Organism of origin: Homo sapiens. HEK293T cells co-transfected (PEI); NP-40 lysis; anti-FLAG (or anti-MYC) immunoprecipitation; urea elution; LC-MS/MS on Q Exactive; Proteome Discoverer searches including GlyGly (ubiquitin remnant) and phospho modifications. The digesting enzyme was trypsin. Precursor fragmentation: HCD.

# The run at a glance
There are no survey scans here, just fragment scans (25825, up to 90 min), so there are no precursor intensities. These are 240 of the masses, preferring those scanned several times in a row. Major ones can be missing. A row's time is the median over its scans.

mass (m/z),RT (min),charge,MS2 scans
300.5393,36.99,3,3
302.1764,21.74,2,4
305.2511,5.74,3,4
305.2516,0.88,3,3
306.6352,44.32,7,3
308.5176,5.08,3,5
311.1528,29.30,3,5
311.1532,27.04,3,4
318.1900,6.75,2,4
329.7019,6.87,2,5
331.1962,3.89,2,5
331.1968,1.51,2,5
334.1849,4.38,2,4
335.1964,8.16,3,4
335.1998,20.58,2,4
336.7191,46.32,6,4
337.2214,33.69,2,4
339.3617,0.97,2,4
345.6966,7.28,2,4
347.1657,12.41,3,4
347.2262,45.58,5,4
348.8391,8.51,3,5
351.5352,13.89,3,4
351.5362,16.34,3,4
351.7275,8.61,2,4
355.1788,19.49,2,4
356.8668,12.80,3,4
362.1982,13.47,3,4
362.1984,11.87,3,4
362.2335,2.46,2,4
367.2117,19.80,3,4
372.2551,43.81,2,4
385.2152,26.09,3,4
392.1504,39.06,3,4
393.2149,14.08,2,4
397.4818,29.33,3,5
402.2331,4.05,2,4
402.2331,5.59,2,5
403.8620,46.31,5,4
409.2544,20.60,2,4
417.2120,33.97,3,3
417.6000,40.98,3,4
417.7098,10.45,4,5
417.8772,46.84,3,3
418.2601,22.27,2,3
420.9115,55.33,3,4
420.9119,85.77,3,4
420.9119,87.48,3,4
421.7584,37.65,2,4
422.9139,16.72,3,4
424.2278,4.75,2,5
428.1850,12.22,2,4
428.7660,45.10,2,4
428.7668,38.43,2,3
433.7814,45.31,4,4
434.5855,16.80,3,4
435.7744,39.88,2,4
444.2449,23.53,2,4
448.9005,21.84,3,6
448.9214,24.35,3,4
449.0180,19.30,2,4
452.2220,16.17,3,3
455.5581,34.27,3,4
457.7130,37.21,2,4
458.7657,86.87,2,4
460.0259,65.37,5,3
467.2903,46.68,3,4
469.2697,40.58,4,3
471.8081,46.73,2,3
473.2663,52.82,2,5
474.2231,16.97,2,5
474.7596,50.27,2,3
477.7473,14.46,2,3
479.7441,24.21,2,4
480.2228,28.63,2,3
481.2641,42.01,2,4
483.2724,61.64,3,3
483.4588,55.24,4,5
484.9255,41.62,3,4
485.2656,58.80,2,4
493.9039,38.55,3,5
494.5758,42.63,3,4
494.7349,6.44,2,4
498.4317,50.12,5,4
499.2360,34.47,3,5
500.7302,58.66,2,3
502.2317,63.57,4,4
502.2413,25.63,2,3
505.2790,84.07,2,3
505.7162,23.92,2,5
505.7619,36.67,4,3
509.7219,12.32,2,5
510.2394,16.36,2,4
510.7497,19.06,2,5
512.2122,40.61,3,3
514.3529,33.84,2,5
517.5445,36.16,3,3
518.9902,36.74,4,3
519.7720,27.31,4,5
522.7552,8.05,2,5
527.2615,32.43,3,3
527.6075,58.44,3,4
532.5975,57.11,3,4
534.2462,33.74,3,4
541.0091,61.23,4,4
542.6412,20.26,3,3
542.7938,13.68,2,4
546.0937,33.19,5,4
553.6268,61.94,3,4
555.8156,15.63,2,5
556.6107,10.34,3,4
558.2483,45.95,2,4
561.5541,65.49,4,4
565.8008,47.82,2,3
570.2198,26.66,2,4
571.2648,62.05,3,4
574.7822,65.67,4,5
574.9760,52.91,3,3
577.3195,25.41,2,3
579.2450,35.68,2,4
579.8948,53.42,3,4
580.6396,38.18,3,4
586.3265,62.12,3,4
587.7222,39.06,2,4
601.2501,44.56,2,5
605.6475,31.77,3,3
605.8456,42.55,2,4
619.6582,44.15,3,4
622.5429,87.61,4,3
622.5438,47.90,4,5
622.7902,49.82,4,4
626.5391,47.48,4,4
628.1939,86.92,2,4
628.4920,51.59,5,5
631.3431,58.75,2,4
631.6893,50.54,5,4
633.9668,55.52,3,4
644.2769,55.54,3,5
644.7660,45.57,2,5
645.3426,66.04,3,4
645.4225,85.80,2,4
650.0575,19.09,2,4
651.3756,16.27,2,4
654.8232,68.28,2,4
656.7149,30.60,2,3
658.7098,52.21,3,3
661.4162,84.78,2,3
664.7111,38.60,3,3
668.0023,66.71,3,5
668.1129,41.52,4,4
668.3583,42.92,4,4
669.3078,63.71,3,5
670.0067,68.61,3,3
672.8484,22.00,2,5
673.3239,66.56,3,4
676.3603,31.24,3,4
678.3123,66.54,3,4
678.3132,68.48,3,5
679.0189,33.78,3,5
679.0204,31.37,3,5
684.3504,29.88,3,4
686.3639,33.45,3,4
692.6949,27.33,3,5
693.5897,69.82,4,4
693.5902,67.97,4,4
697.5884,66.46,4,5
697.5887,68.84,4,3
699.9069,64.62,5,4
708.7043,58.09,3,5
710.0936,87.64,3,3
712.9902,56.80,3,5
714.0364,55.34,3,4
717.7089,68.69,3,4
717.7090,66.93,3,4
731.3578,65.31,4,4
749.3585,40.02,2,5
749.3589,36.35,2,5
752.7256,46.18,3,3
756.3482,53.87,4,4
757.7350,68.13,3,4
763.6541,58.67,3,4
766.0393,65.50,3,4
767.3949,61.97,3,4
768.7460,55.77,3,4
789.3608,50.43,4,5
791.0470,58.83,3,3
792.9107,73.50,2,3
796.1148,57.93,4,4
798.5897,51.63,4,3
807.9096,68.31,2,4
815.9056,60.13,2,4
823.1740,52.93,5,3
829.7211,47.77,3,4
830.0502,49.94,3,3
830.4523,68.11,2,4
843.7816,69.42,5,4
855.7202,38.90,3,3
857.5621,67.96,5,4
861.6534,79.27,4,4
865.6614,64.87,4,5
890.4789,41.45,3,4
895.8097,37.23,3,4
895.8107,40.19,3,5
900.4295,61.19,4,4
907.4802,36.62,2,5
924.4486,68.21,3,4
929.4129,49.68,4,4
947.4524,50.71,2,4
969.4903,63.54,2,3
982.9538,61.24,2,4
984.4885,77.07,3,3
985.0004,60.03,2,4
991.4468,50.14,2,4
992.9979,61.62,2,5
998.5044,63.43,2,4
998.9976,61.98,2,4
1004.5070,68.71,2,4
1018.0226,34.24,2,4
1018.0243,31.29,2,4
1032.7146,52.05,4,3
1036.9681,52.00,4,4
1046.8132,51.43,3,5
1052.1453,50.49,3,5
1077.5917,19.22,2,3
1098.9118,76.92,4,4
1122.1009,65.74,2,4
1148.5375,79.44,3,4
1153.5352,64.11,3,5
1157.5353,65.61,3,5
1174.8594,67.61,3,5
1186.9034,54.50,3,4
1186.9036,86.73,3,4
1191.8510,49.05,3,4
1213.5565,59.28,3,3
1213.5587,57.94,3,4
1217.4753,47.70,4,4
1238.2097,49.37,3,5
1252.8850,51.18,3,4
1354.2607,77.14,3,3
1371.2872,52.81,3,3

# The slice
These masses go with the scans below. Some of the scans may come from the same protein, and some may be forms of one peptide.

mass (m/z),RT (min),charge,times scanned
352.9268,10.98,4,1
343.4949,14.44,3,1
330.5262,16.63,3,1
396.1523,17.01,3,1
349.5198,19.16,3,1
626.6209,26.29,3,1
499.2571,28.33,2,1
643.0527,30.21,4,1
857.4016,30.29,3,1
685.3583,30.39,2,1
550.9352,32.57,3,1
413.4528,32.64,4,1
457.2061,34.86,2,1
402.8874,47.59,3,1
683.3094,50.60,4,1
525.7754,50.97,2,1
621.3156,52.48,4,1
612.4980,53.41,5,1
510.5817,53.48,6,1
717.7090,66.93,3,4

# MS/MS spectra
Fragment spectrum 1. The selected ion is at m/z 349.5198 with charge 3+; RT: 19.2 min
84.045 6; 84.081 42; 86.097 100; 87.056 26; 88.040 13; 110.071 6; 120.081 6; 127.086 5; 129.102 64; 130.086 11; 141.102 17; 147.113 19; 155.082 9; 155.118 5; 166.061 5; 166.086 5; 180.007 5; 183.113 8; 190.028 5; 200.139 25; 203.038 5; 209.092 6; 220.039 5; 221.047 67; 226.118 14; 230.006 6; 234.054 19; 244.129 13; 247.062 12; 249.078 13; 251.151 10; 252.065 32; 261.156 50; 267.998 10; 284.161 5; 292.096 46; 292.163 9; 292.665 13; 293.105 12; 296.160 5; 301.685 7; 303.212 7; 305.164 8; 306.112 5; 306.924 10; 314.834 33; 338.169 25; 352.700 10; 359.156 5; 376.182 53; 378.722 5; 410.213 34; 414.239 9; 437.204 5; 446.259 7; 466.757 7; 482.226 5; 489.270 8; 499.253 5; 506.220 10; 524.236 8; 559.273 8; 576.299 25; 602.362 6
Fragment ions: {"84.081": "Imm-K-NH3", "86.097": "Imm-L/I", "87.056": "a1", "88.040": "Imm-D", "129.102": "y1-H2O", "130.086": "y1-NH3", "147.113": "y1", "200.139": "a2", "244.129": "y2-NH3", "261.156": "y2", "352.700": "y6²⁺", "359.156": "y3-NH3", "376.182": "y3", "410.213": "y7²⁺", "466.757": "y8²⁺", "489.270": "y4", "559.273": "y5-NH3", "576.299": "y5"}
Possible sequences:
1. NLDKSIDNK	0.99

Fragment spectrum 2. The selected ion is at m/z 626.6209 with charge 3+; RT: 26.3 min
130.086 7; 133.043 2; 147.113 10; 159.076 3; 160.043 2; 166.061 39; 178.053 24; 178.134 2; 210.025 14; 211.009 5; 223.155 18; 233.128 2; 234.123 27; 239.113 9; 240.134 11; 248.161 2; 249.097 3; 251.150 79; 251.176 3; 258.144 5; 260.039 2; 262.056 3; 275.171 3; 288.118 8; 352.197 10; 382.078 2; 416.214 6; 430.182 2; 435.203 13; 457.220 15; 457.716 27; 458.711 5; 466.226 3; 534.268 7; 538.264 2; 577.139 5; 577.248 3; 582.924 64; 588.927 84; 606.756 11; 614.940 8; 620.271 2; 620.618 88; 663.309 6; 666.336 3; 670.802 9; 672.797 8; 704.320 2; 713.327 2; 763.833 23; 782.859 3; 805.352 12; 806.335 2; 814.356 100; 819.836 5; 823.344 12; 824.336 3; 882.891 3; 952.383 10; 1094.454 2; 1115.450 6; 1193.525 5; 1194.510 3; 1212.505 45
Fragment ions: {"130.086": "y1-NH3", "133.043": "Imm-C(cam)", "147.113": "y1", "159.076": "int TG", "223.155": "a2", "239.113": "int HT", "251.150": "b2", "258.144": "y2-NH3", "275.171": "y2", "288.118": "int TGE", "352.197": "b3", "416.214": "int TGEK", "435.203": "y3", "534.268": "y4", "538.264": "b5", "588.927": "y14³⁺", "606.756": "y9²⁺", "620.618": "p-H2O³⁺", "663.309": "y5", "670.802": "y10²⁺", "672.797": "b11²⁺", "713.327": "b12-H2O²⁺", "763.833": "y12²⁺", "805.352": "y13-H2O²⁺", "814.356": "y13²⁺", "823.344": "y6", "882.891": "y14²⁺", "952.383": "y7", "1115.450": "y8", "1212.505": "y9"}
Possible sequences:
1. IHTGEKPYEC[Carbamidomethyl]EVC[Carbamidomethyl]QK	0.99

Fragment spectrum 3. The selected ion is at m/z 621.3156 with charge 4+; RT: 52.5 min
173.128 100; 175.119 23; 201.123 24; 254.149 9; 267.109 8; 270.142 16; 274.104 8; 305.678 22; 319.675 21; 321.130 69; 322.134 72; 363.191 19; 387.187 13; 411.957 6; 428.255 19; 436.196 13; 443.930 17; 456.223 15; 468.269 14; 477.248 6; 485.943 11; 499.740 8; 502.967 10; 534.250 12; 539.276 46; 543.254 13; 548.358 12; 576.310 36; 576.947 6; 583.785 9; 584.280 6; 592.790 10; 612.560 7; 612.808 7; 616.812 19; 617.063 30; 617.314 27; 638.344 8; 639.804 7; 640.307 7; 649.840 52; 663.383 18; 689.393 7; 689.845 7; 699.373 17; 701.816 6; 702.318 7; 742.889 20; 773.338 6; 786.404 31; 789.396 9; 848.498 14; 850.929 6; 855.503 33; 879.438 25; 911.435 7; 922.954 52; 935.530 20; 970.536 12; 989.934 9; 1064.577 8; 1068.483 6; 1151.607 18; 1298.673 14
Fragment ions: {"175.119": "y1", "270.142": "b4²⁺", "274.104": "int SGE", "319.675": "b5²⁺", "363.191": "b6²⁺", "456.223": "b8²⁺", "468.269": "y8²⁺", "499.740": "b9²⁺", "534.250": "b10-H2O²⁺", "539.276": "b4", "543.254": "b10²⁺", "548.358": "y4", "576.310": "y10²⁺", "583.785": "b11-H2O²⁺", "584.280": "b11-NH3²⁺", "592.790": "b11²⁺", "616.812": "p-H2O⁴⁺", "617.063": "p-NH3⁴⁺", "617.314": "p-NH3⁴⁺ iso1", "638.344": "b5", "649.840": "y11²⁺", "663.383": "y5", "699.373": "y12²⁺", "742.889": "y13²⁺", "786.404": "y14²⁺", "848.498": "y7", "850.929": "y15²⁺", "879.438": "y16²⁺", "911.435": "b8", "922.954": "y17²⁺", "935.530": "y8", "1064.577": "y9", "1068.483": "b10-NH3", "1151.607": "y10", "1298.673": "y11"}
Possible sequences:
1. C[Carbamidomethyl]KLHVSGESSVFSESGKDFLLR	0.99

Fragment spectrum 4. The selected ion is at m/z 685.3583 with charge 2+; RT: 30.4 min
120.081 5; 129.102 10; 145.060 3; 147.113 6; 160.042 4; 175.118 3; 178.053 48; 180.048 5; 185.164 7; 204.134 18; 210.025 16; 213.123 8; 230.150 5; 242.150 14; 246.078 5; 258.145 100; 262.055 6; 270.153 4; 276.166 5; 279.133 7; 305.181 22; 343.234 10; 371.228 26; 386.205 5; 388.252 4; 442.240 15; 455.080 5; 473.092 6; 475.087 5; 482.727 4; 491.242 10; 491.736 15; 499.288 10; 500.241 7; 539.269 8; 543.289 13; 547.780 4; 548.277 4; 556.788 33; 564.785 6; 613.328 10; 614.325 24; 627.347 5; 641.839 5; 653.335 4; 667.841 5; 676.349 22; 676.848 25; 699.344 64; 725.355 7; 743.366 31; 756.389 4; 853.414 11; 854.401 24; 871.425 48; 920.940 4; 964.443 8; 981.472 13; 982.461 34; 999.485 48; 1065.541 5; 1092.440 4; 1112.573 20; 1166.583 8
Fragment ions: {"129.102": "y1-H2O", "145.060": "b2", "147.113": "y1", "204.134": "y2", "230.150": "a3", "242.150": "int LQ", "258.145": "b3", "305.181": "y3", "343.234": "a4", "371.228": "b4", "442.240": "y4", "491.242": "y9-H2O²⁺", "491.736": "y9-NH3²⁺", "499.288": "b5", "500.241": "y9²⁺", "543.289": "y5", "547.780": "y10-H2O²⁺", "548.277": "y10-NH3²⁺", "556.788": "y10²⁺", "613.328": "y11²⁺", "614.325": "y6", "627.347": "b6", "641.839": "y12²⁺", "676.349": "p-H2O²⁺", "676.848": "p-NH3²⁺", "725.355": "y7-H2O", "743.366": "y7", "756.389": "b7", "853.414": "y8-H2O", "854.401": "y8-NH3", "871.425": "y8", "981.472": "y9-H2O", "982.461": "y9-NH3", "999.485": "y9", "1065.541": "b10", "1112.573": "y10", "1166.583": "b11"}
Possible sequences:
1. SGLLQQEATHTGK	0.99

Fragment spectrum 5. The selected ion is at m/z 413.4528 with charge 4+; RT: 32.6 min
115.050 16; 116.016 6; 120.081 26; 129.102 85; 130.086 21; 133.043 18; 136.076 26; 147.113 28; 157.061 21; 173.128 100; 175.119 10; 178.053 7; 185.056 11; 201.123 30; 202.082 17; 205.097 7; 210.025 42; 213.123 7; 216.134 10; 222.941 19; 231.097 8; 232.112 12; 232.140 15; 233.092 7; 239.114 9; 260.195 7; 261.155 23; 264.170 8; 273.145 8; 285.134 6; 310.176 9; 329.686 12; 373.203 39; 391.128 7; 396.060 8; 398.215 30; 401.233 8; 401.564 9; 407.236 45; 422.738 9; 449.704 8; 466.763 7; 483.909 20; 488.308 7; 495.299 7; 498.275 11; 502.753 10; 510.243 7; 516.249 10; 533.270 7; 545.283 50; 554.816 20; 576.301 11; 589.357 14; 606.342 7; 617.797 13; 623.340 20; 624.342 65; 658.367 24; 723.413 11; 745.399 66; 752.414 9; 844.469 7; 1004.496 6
Fragment ions: {"120.081": "Imm-F", "129.102": "y1-H2O", "130.086": "y1-NH3", "133.043": "Imm-C(cam)", "147.113": "y1", "185.056": "b2-NH3", "202.082": "b2", "261.155": "y3", "273.145": "y5²⁺", "329.686": "y6²⁺", "373.203": "y7²⁺", "391.128": "int TEC[Carbamidomethyl]", "398.215": "y4", "422.738": "y8²⁺", "483.909": "y13³⁺", "502.753": "y9²⁺", "545.283": "y5", "617.797": "y11²⁺", "658.367": "y6", "745.399": "y7", "844.469": "y8", "1004.496": "y9"}
Possible sequences:
1. SNSKTEC[Carbamidomethyl]VSLFHGGK	0.99

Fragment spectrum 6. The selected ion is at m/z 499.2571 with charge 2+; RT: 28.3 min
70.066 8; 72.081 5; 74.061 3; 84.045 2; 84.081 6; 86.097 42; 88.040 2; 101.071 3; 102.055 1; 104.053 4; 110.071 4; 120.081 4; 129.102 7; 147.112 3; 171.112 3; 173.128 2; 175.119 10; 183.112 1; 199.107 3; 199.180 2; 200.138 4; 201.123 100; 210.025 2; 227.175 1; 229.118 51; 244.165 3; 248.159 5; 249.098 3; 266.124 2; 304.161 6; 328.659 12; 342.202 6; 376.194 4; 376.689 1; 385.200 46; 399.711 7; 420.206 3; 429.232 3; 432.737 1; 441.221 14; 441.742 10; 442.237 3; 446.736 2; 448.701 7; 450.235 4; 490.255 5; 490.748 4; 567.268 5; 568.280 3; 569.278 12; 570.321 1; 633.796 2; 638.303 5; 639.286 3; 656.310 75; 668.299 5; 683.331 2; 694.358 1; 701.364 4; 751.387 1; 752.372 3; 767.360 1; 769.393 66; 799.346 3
Fragment ions: {"84.045": "Imm-E-H2O", "86.097": "Imm-L/I", "88.040": "a1", "101.071": "Imm-Q", "102.055": "Imm-E", "110.071": "Imm-H", "175.119": "y1", "199.180": "int IL-CO", "201.123": "a2", "227.175": "int IL", "229.118": "b2", "266.124": "int QH", "304.161": "y2", "328.659": "y5²⁺", "342.202": "b3", "376.194": "y6-H2O²⁺", "376.689": "y6-NH3²⁺", "385.200": "y6²⁺", "429.232": "b4", "432.737": "y7-H2O²⁺", "441.221": "y3", "441.742": "y7²⁺", "490.255": "p-H2O²⁺", "490.748": "p-NH3²⁺", "569.278": "y4", "638.303": "y5-H2O", "639.286": "y5-NH3", "656.310": "y5", "694.358": "b6", "751.387": "y6-H2O", "752.372": "y6-NH3", "769.393": "y6"}
Possible sequences:
1. DILSQHER	0.99

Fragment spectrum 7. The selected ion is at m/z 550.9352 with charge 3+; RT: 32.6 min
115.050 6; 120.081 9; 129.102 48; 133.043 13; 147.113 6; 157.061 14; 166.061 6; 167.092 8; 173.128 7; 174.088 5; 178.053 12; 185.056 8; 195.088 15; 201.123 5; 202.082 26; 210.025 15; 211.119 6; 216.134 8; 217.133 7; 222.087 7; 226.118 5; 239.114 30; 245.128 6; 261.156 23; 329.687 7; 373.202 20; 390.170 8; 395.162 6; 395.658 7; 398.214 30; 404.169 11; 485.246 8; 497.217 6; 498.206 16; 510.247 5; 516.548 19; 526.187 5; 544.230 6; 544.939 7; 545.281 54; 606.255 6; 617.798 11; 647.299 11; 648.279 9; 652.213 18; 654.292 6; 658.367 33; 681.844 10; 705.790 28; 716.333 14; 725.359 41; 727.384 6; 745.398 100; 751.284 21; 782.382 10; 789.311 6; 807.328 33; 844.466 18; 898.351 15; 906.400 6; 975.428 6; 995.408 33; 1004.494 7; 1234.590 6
Same neutral mass as scan 5, in a different charge state and at about the same time. The peaks in common include that scan's y5, y6, y6²⁺, y7, y7²⁺, y8, y9 and y11²⁺.
Fragment ions: {"115.050": "int GG", "120.081": "Imm-F", "129.102": "y1-H2O", "133.043": "Imm-C(cam)", "147.113": "y1", "167.092": "int HG-CO", "173.128": "int SL-CO", "174.088": "a2", "185.056": "b2-NH3", "195.088": "int HG", "201.123": "int SL", "202.082": "b2", "216.134": "int SK", "261.156": "y3", "329.687": "y6²⁺", "373.202": "y7²⁺", "395.162": "b7-H2O²⁺", "395.658": "b7-NH3²⁺", "398.214": "y4", "404.169": "b7²⁺", "485.246": "int SLFH", "497.217": "b9²⁺", "545.281": "y5", "617.798": "y11²⁺", "647.299": "b6", "658.367": "y6", "681.844": "y12²⁺", "725.359": "y13²⁺", "727.384": "y7-H2O", "745.398": "y7", "782.382": "y14²⁺", "789.311": "b7-H2O", "807.328": "b7", "844.466": "y8", "906.400": "b8", "975.428": "b9-H2O", "1004.494": "y9", "1234.590": "y11"}
Possible sequences:
1. SNSKTEC[Carbamidomethyl]VSLFHGGK	0.99

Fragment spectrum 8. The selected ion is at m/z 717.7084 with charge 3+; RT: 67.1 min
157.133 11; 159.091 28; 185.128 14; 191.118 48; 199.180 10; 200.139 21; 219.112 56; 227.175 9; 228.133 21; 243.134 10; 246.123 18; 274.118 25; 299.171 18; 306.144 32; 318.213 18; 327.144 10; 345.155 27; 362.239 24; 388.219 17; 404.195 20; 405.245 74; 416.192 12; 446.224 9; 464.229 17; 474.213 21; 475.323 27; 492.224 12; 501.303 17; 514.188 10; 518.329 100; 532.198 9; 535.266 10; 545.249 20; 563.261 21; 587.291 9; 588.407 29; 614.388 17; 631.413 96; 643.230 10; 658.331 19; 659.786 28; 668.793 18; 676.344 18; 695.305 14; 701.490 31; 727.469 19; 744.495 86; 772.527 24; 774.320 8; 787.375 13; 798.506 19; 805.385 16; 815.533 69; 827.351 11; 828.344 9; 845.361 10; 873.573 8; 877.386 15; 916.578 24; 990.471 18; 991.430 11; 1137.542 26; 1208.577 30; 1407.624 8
Fragment ions: no ion series assigned
Possible sequences: unknown

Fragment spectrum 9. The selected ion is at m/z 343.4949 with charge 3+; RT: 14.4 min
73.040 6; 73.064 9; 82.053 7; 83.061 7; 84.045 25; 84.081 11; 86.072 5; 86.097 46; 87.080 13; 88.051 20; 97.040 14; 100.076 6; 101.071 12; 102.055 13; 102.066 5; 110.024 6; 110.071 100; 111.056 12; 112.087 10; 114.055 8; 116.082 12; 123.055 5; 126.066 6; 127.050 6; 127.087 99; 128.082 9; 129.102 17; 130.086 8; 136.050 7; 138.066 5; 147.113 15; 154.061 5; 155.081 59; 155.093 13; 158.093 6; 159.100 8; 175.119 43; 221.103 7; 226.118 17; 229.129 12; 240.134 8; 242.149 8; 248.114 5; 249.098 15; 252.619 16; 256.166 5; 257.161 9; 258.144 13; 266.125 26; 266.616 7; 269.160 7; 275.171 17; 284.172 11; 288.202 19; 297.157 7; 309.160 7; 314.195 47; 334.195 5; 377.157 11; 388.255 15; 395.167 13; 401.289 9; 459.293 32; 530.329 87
Fragment ions: no ion series assigned
Possible sequences: no peptide assigned

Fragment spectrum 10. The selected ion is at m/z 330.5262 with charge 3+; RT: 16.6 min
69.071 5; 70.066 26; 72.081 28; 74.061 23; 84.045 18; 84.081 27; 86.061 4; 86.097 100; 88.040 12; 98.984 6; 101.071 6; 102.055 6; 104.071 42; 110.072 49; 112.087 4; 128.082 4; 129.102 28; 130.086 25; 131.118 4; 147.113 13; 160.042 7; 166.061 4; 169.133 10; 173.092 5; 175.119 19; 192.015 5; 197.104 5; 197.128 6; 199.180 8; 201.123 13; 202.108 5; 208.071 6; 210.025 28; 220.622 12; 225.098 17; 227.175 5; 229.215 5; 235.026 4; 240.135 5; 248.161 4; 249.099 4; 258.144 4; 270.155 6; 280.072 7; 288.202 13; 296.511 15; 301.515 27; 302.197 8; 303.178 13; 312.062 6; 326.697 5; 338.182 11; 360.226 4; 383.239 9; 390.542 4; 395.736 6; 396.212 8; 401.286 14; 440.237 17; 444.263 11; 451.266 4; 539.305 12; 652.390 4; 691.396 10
Fragment ions: {"72.081": "Imm-V", "84.045": "Imm-Q-NH3", "86.097": "Imm-L/I", "101.071": "Imm-Q", "110.072": "Imm-H", "112.087": "Imm-R-NH3", "175.119": "y1", "197.104": "a2", "220.622": "y3²⁺", "225.098": "b2", "270.155": "y4²⁺", "301.515": "y7³⁺", "303.178": "y2", "326.697": "y5²⁺", "338.182": "b3", "383.239": "y6²⁺", "440.237": "y3", "451.266": "b4", "539.305": "y4", "652.390": "y5"}
Possible sequences:
1. SHLLVHQR	0.80
2. SHLIVHQR	0.20

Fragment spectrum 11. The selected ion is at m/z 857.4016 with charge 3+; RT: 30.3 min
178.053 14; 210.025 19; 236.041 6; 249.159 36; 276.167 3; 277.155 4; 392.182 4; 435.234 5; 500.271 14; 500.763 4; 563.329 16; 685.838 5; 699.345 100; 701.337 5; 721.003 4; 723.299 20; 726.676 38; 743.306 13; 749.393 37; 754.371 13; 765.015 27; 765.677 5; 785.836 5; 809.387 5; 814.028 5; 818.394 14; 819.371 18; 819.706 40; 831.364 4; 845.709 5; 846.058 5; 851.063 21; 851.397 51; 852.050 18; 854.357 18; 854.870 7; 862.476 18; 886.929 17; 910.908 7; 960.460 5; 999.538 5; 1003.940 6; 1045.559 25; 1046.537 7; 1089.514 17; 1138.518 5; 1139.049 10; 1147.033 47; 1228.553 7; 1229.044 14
Fragment ions: {"249.159": "a2", "277.155": "b2", "392.182": "b3", "435.234": "y3", "500.271": "y8²⁺", "563.329": "y4", "685.838": "y11²⁺", "726.676": "y18³⁺", "749.393": "y6", "754.371": "y12²⁺", "765.015": "y19³⁺", "785.836": "b13²⁺", "809.387": "y13-H2O²⁺", "818.394": "y13²⁺", "819.371": "y20³⁺", "819.706": "y20³⁺ iso1", "851.063": "p-H2O³⁺", "851.397": "p-NH3³⁺", "854.357": "b14²⁺", "862.476": "y7", "886.929": "y14²⁺", "910.908": "b15²⁺", "960.460": "y15²⁺", "999.538": "y8", "1003.940": "b17²⁺", "1089.514": "y18²⁺", "1138.518": "y19-NH3²⁺", "1147.033": "y19²⁺", "1228.553": "y20²⁺", "1229.044": "y20²⁺ iso1"}
Possible sequences:
1. LYDSGNFHQHQNEHIGEKPYR with an M+1 precursor	0.99

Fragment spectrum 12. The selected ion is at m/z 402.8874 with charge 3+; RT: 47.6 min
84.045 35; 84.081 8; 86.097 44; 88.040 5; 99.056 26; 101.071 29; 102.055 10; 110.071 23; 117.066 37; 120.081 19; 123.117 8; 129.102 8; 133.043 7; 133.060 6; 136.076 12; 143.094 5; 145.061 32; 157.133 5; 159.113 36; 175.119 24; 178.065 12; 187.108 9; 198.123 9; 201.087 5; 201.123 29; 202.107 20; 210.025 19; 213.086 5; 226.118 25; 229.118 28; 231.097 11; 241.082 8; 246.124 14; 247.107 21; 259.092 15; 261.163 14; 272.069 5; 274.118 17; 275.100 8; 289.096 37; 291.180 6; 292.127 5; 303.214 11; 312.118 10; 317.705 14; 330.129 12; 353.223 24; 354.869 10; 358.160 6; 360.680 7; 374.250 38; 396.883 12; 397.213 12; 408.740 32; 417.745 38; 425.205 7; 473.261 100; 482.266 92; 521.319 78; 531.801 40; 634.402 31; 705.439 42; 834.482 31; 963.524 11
Fragment ions: {"84.045": "Imm-E-H2O", "84.081": "Imm-K-NH3", "86.097": "Imm-L/I", "102.055": "Imm-E", "117.066": "a2", "120.081": "Imm-F", "145.061": "b2", "159.113": "int SV-CO", "175.119": "y1", "187.108": "int SV", "201.087": "int EA", "201.123": "int VE-CO", "226.118": "b3-H2O", "229.118": "int VE", "231.097": "int EE-CO", "241.082": "int EE-H2O", "259.092": "int EE", "261.163": "y4²⁺", "303.214": "y2", "312.118": "int EEA-H2O", "317.705": "y5²⁺", "330.129": "int EEA", "353.223": "y6²⁺", "354.869": "y9³⁺", "358.160": "int VEE", "374.250": "y3", "396.883": "p-H2O³⁺", "397.213": "p-NH3³⁺", "408.740": "y7-H2O²⁺", "417.745": "y7²⁺", "473.261": "y8-H2O²⁺", "482.266": "y8²⁺", "521.319": "y4", "531.801": "y9²⁺", "634.402": "y5", "705.439": "y6", "834.482": "y7", "963.524": "y8"}
Possible sequences:
1. GSVEEALFAKR	0.99

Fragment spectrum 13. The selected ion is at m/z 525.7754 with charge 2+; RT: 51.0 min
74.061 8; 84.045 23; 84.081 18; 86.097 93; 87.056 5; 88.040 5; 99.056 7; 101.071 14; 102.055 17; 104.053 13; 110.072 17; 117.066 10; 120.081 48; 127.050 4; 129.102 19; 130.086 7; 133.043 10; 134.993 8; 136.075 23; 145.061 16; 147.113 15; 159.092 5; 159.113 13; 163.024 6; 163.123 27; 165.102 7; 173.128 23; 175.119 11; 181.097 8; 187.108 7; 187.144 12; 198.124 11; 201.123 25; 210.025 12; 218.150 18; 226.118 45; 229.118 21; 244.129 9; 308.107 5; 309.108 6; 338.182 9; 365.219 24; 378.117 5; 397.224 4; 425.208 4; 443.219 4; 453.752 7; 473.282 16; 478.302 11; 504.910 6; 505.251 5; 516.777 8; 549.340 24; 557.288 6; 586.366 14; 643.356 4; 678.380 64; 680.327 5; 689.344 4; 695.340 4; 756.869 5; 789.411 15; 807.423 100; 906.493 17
Compared with scan 12, this peptide measures about 156.10 Da lighter. The peaks in common include scan 12's b2. Moved by the same mass: scan 12's y2 to 147.113 (y1 here), y3 to 218.150 (y2 here), y4 to 365.219 (y3 here), y5 to 478.302 (y4 here), y6 to 549.340 (y5 here).
Fragment ions: {"84.045": "Imm-E-H2O", "84.081": "Imm-K-NH3", "86.097": "Imm-L/I", "102.055": "Imm-E", "117.066": "a2", "120.081": "Imm-F", "127.050": "b2-H2O", "129.102": "y1-H2O", "130.086": "y1-NH3", "145.061": "b2", "147.113": "y1", "159.113": "int SV-CO", "187.108": "int SV", "201.123": "y2-NH3", "218.150": "y2", "226.118": "b3-H2O", "229.118": "int VE", "244.129": "b3", "365.219": "y3", "453.752": "y8²⁺", "478.302": "y4", "516.777": "p-H2O²⁺", "549.340": "y5", "678.380": "y6", "789.411": "y7-H2O", "807.423": "y7", "906.493": "y8"}
Possible sequences:
1. GSVEEALFAK	0.99

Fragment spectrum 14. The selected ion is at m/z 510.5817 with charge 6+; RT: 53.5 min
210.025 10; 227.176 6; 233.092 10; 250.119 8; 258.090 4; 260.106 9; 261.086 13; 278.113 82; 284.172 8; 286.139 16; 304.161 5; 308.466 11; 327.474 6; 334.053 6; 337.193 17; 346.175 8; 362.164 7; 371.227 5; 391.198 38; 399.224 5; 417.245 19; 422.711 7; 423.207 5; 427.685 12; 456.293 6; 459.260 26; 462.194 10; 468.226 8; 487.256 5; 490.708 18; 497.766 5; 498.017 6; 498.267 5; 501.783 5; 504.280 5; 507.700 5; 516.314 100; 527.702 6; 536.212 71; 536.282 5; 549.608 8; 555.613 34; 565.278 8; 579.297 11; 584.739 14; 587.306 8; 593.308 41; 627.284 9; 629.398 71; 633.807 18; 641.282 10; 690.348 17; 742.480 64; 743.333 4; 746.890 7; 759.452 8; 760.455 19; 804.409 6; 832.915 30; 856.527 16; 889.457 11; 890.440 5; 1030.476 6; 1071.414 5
Fragment ions: {"284.172": "y2", "286.139": "int LGD", "337.193": "b3", "362.164": "b6²⁺", "399.224": "int ILGD", "422.711": "y7²⁺", "427.685": "b7²⁺", "498.267": "y13³⁺", "507.700": "b8²⁺", "527.702": "b9-NH3²⁺", "536.212": "b9²⁺", "555.613": "y15³⁺", "565.278": "y10²⁺", "579.297": "y5", "584.739": "b10²⁺", "593.308": "y16³⁺", "633.807": "y11²⁺", "641.282": "b11²⁺", "690.348": "y12²⁺", "746.890": "y13²⁺", "804.409": "y14²⁺", "832.915": "y15²⁺", "889.457": "y16²⁺", "1030.476": "y9", "1071.414": "b9"}
Possible sequences:
1. KAHPC[Carbamidomethyl]EMC[Carbamidomethyl]GPILGDILHVADHQGTHHK	0.99

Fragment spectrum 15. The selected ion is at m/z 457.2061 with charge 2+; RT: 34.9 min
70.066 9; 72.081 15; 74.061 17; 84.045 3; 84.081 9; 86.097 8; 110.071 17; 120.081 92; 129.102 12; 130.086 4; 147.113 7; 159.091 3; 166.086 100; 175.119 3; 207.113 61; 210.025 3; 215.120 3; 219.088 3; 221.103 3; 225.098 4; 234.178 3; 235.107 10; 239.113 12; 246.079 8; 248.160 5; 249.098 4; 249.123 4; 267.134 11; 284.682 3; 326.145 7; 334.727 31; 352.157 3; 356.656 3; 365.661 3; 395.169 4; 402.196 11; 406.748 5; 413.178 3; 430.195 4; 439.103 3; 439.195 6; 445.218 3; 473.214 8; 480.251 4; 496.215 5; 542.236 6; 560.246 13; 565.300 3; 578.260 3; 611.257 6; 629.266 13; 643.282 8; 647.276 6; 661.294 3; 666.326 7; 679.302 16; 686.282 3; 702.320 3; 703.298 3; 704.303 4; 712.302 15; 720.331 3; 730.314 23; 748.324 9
Fragment ions: {"74.061": "Imm-T", "110.071": "Imm-H", "120.081": "Imm-F", "166.086": "y1", "207.113": "a2", "221.103": "int TH-H2O", "225.098": "int HS", "235.107": "b2", "239.113": "int TH", "249.123": "y2-H2O", "267.134": "y2", "326.145": "int THS", "365.661": "b7-H2O²⁺", "413.178": "int THSS", "445.218": "a4", "473.214": "b4", "542.236": "b5-H2O", "560.246": "b5", "578.260": "y5", "629.266": "b6-H2O", "647.276": "b6", "661.294": "y6-H2O", "679.302": "y6", "720.331": "a7", "730.314": "b7-H2O", "748.324": "b7"}
Possible sequences:
1. SFTHSSTF	0.99

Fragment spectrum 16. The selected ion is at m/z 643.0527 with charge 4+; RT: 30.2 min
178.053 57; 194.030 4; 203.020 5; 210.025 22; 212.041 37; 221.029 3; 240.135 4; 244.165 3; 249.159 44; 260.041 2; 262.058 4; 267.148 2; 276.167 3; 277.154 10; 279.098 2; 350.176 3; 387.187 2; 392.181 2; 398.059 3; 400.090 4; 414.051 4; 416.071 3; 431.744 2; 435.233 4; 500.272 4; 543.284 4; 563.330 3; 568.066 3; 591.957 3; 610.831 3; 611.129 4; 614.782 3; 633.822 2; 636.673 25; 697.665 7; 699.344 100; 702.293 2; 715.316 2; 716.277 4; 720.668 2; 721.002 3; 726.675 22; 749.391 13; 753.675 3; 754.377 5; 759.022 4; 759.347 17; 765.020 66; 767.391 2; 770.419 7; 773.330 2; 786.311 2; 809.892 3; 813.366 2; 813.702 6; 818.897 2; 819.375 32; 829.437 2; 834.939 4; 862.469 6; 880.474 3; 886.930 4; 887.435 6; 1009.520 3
Fragment ions: {"249.159": "a2", "277.154": "b2", "392.181": "b3", "431.744": "y7²⁺", "435.233": "y3", "500.272": "y8²⁺", "563.330": "y4", "614.782": "y20⁴⁺", "697.665": "y17³⁺", "726.675": "y18³⁺", "749.391": "y6", "754.377": "y12²⁺", "765.020": "y19³⁺", "809.892": "y13-NH3²⁺", "819.375": "y20³⁺", "862.469": "y7", "886.930": "y14²⁺", "887.435": "y14²⁺ iso1"}
Possible sequences:
1. LYDSGNFHQHQNEHIGEKPYR	0.99

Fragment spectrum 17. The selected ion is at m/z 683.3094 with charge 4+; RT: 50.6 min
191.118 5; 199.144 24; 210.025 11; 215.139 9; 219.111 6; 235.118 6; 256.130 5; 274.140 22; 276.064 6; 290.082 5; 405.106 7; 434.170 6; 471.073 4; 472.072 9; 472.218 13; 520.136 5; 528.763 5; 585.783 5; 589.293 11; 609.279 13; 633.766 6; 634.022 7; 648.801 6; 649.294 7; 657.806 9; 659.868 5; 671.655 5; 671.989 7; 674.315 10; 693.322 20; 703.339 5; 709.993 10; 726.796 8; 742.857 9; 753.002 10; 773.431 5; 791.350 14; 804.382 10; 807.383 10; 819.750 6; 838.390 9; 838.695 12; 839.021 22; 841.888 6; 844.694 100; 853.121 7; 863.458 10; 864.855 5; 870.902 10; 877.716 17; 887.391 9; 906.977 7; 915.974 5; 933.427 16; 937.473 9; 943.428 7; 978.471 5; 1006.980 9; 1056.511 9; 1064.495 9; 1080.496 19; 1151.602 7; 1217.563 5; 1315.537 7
Fragment ions: {"199.144": "b2", "276.064": "int C[Carbamidomethyl]D", "405.106": "int C[Carbamidomethyl]DE", "520.136": "int C[Carbamidomethyl]DEN[Deamidated]", "609.279": "y10²⁺", "671.655": "y18³⁺", "671.989": "y18³⁺ iso1", "703.339": "y6", "709.993": "y19³⁺", "753.002": "y20³⁺", "791.350": "y21³⁺", "804.382": "y7", "844.694": "y22³⁺", "870.902": "y15²⁺", "877.716": "y23³⁺", "933.427": "y8", "978.471": "y17²⁺", "1006.980": "y18²⁺", "1064.495": "y19²⁺", "1080.496": "y9", "1217.563": "y10"}
Possible sequences:
1. VVC[Carbamidomethyl]DEN[Deamidated]GSKGYGFVHFETQEAAER	0.95

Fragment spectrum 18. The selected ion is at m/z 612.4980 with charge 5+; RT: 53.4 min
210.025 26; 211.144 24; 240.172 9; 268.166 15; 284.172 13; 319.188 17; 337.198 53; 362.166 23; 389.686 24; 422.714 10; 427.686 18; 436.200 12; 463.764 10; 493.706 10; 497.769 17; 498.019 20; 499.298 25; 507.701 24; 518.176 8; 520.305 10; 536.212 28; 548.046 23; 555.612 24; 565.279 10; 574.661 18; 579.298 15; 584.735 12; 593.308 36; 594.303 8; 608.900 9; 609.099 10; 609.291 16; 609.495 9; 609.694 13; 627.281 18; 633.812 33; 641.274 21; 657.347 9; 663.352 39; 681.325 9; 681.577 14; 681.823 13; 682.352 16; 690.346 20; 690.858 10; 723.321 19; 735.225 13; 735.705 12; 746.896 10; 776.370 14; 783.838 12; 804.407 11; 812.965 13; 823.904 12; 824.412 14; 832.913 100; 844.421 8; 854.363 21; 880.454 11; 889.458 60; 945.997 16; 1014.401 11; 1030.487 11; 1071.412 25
Same neutral mass as scan 14, in a different charge state and at about the same time. Shared peaks include scan 14's y11²⁺, y12²⁺, y13²⁺, y14²⁺, y15²⁺, y15³⁺, y16²⁺ and y16³⁺.
Fragment ions: {"211.144": "int PI", "268.166": "int GPI", "284.172": "y2", "319.188": "b3-H2O", "337.198": "b3", "362.166": "b6²⁺", "422.714": "y7²⁺", "427.686": "b7²⁺", "507.701": "b8²⁺", "518.176": "int PC[Carbamidomethyl]EM", "536.212": "b9²⁺", "555.612": "y15³⁺", "565.279": "y10²⁺", "579.298": "y5", "584.735": "b10²⁺", "593.308": "y16³⁺", "608.900": "p-H2O⁵⁺", "609.099": "p-NH3⁵⁺", "633.812": "y11²⁺", "641.274": "b11²⁺", "663.352": "y18³⁺", "682.352": "y19³⁺", "690.346": "y12²⁺", "723.321": "b6", "735.225": "int PC[Carbamidomethyl]EMC[Carbamidomethyl]G", "735.705": "y20³⁺", "746.896": "y13²⁺", "783.838": "b14²⁺", "804.407": "y14²⁺", "823.904": "y15-H2O²⁺", "824.412": "y15-NH3²⁺", "832.913": "y15²⁺", "844.421": "y7", "854.363": "b7", "880.454": "y16-H2O²⁺", "889.458": "y16²⁺", "945.997": "y17²⁺", "1014.401": "b8", "1030.487": "y9", "1071.412": "b9"}
Possible sequences:
1. KAHPC[Carbamidomethyl]EMC[Carbamidomethyl]GPILGDILHVADHQGTHHK	0.99

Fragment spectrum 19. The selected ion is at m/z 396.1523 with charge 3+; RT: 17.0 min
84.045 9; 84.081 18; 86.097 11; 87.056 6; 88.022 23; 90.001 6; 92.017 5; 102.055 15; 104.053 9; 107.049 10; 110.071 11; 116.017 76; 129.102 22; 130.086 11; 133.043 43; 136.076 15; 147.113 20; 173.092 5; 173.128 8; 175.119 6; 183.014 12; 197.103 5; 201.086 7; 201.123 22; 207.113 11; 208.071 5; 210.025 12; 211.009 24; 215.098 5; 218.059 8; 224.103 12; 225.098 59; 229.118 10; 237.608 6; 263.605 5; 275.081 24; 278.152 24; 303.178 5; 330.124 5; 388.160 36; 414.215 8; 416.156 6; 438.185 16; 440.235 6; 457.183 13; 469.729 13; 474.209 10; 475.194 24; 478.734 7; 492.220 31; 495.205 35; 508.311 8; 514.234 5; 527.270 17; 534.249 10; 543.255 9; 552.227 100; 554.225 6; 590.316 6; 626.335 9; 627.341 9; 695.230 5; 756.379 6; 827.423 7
Fragment ions: {"84.081": "Imm-K-NH3", "104.053": "Imm-M", "110.071": "Imm-H", "129.102": "y1-H2O", "130.086": "y1-NH3", "133.043": "Imm-C(cam)", "136.076": "Imm-Y", "147.113": "y1", "197.103": "a2", "225.098": "b2", "275.081": "int C[Carbamidomethyl]GG", "278.152": "y2", "388.160": "b3", "438.185": "y3", "457.183": "b4-H2O", "475.194": "b4", "495.205": "y4", "552.227": "y5", "695.230": "y6-NH3"}
Possible sequences:
1. SHYSC[Carbamidomethyl]GGC[Carbamidomethyl]MK	0.99

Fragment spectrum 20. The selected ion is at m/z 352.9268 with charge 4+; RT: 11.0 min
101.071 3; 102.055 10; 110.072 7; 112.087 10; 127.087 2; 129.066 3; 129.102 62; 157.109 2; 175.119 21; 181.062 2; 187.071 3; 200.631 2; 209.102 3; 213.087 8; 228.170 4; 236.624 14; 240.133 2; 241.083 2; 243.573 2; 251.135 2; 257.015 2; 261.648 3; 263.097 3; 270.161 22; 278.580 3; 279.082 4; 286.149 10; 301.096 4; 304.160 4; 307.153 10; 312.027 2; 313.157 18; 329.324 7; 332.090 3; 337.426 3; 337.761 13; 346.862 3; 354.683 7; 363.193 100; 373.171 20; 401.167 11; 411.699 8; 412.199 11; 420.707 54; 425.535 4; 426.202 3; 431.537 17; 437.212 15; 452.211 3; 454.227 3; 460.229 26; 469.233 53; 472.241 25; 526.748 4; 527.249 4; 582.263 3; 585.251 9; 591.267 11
Fragment ions: {"102.055": "Imm-E", "110.072": "Imm-H", "112.087": "Imm-R-NH3", "157.109": "y1-H2O", "175.119": "y1", "187.071": "int GE", "209.102": "int HA", "213.087": "int DP", "228.170": "b2", "236.624": "b4²⁺", "261.648": "y4-NH3²⁺", "270.161": "y4²⁺", "313.157": "y8³⁺", "354.683": "y6-NH3²⁺", "363.193": "y6²⁺", "373.171": "int KED", "411.699": "y7-H2O²⁺", "412.199": "b11³⁺", "420.707": "y7²⁺", "437.212": "y11³⁺", "454.227": "b4-H2O", "460.229": "y8-H2O²⁺", "469.233": "y8²⁺", "472.241": "b4", "526.748": "y9²⁺", "527.249": "y9²⁺ iso1", "582.263": "y10-H2O²⁺", "591.267": "y10²⁺"}
Possible sequences:
1. VKEDPDGEHARR	0.90

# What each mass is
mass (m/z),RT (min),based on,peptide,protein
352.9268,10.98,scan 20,VKEDPDGEHARR,HNRNPM
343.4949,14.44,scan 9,unassigned,-
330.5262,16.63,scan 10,SHLLVHQR (I or L uncertain),ZNF552 (or a close relative)
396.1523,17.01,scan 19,SHYSC[Carbamidomethyl]GGC[Carbamidomethyl]MK,ZNF552
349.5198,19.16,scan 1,NLDKSIDNK,PABPC1 (or a close relative)
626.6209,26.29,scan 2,IHTGEKPYEC[Carbamidomethyl]EVC[Carbamidomethyl]QK,ZNF552
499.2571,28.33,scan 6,DILSQHER,ZNF552
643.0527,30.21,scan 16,LYDSGNFHQHQNEHIGEKPYR,ZNF552 (or a close relative)
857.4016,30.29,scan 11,LYDSGNFHQHQNEHIGEKPYR with an M+1 precursor,ZNF552 (or a close relative)
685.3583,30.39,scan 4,SGLLQQEATHTGK,ZNF552
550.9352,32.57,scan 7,SNSKTEC[Carbamidomethyl]VSLFHGGK,ZNF552
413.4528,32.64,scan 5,SNSKTEC[Carbamidomethyl]VSLFHGGK,ZNF552
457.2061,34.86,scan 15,SFTHSSTF,ZNF552 (or a close relative)
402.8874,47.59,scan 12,GSVEEALFAKR,ZNF552 (or a close relative)
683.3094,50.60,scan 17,VVC[Carbamidomethyl]DEN[Deamidated]GSKGYGFVHFETQEAAER,PABPC1
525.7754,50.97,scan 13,GSVEEALFAK,ZNF552 (or a close relative)
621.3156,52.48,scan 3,C[Carbamidomethyl]KLHVSGESSVFSESGKDFLLR,ZNF552
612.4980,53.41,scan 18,KAHPC[Carbamidomethyl]EMC[Carbamidomethyl]GPILGDILHVADHQGTHHK,ZNF552 (or a close relative)
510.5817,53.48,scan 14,KAHPC[Carbamidomethyl]EMC[Carbamidomethyl]GPILGDILHVADHQGTHHK,ZNF552 (or a close relative)
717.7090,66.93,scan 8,unassigned,-

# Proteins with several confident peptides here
- Scans 1 and 17: 2 peptides of Polyadenylate-binding protein 1 (PABPC1, P11940). These scans cover residues 105-113 and 130-153 of its 636 residues. 1 of the peptides could also come from a close relative.
- Scans 2, 3, 4, 5, 6, 7, 10, 11, 12, 13, 14, 15, 16, 18 and 19: 12 peptides of Zinc finger protein 552 (ZNF552, Q9H707). These scans cover residues 89-115, 128-219, 225-232, 281-303 and 332-339 of its 407 residues. 6 of the peptides could also come from a close relative.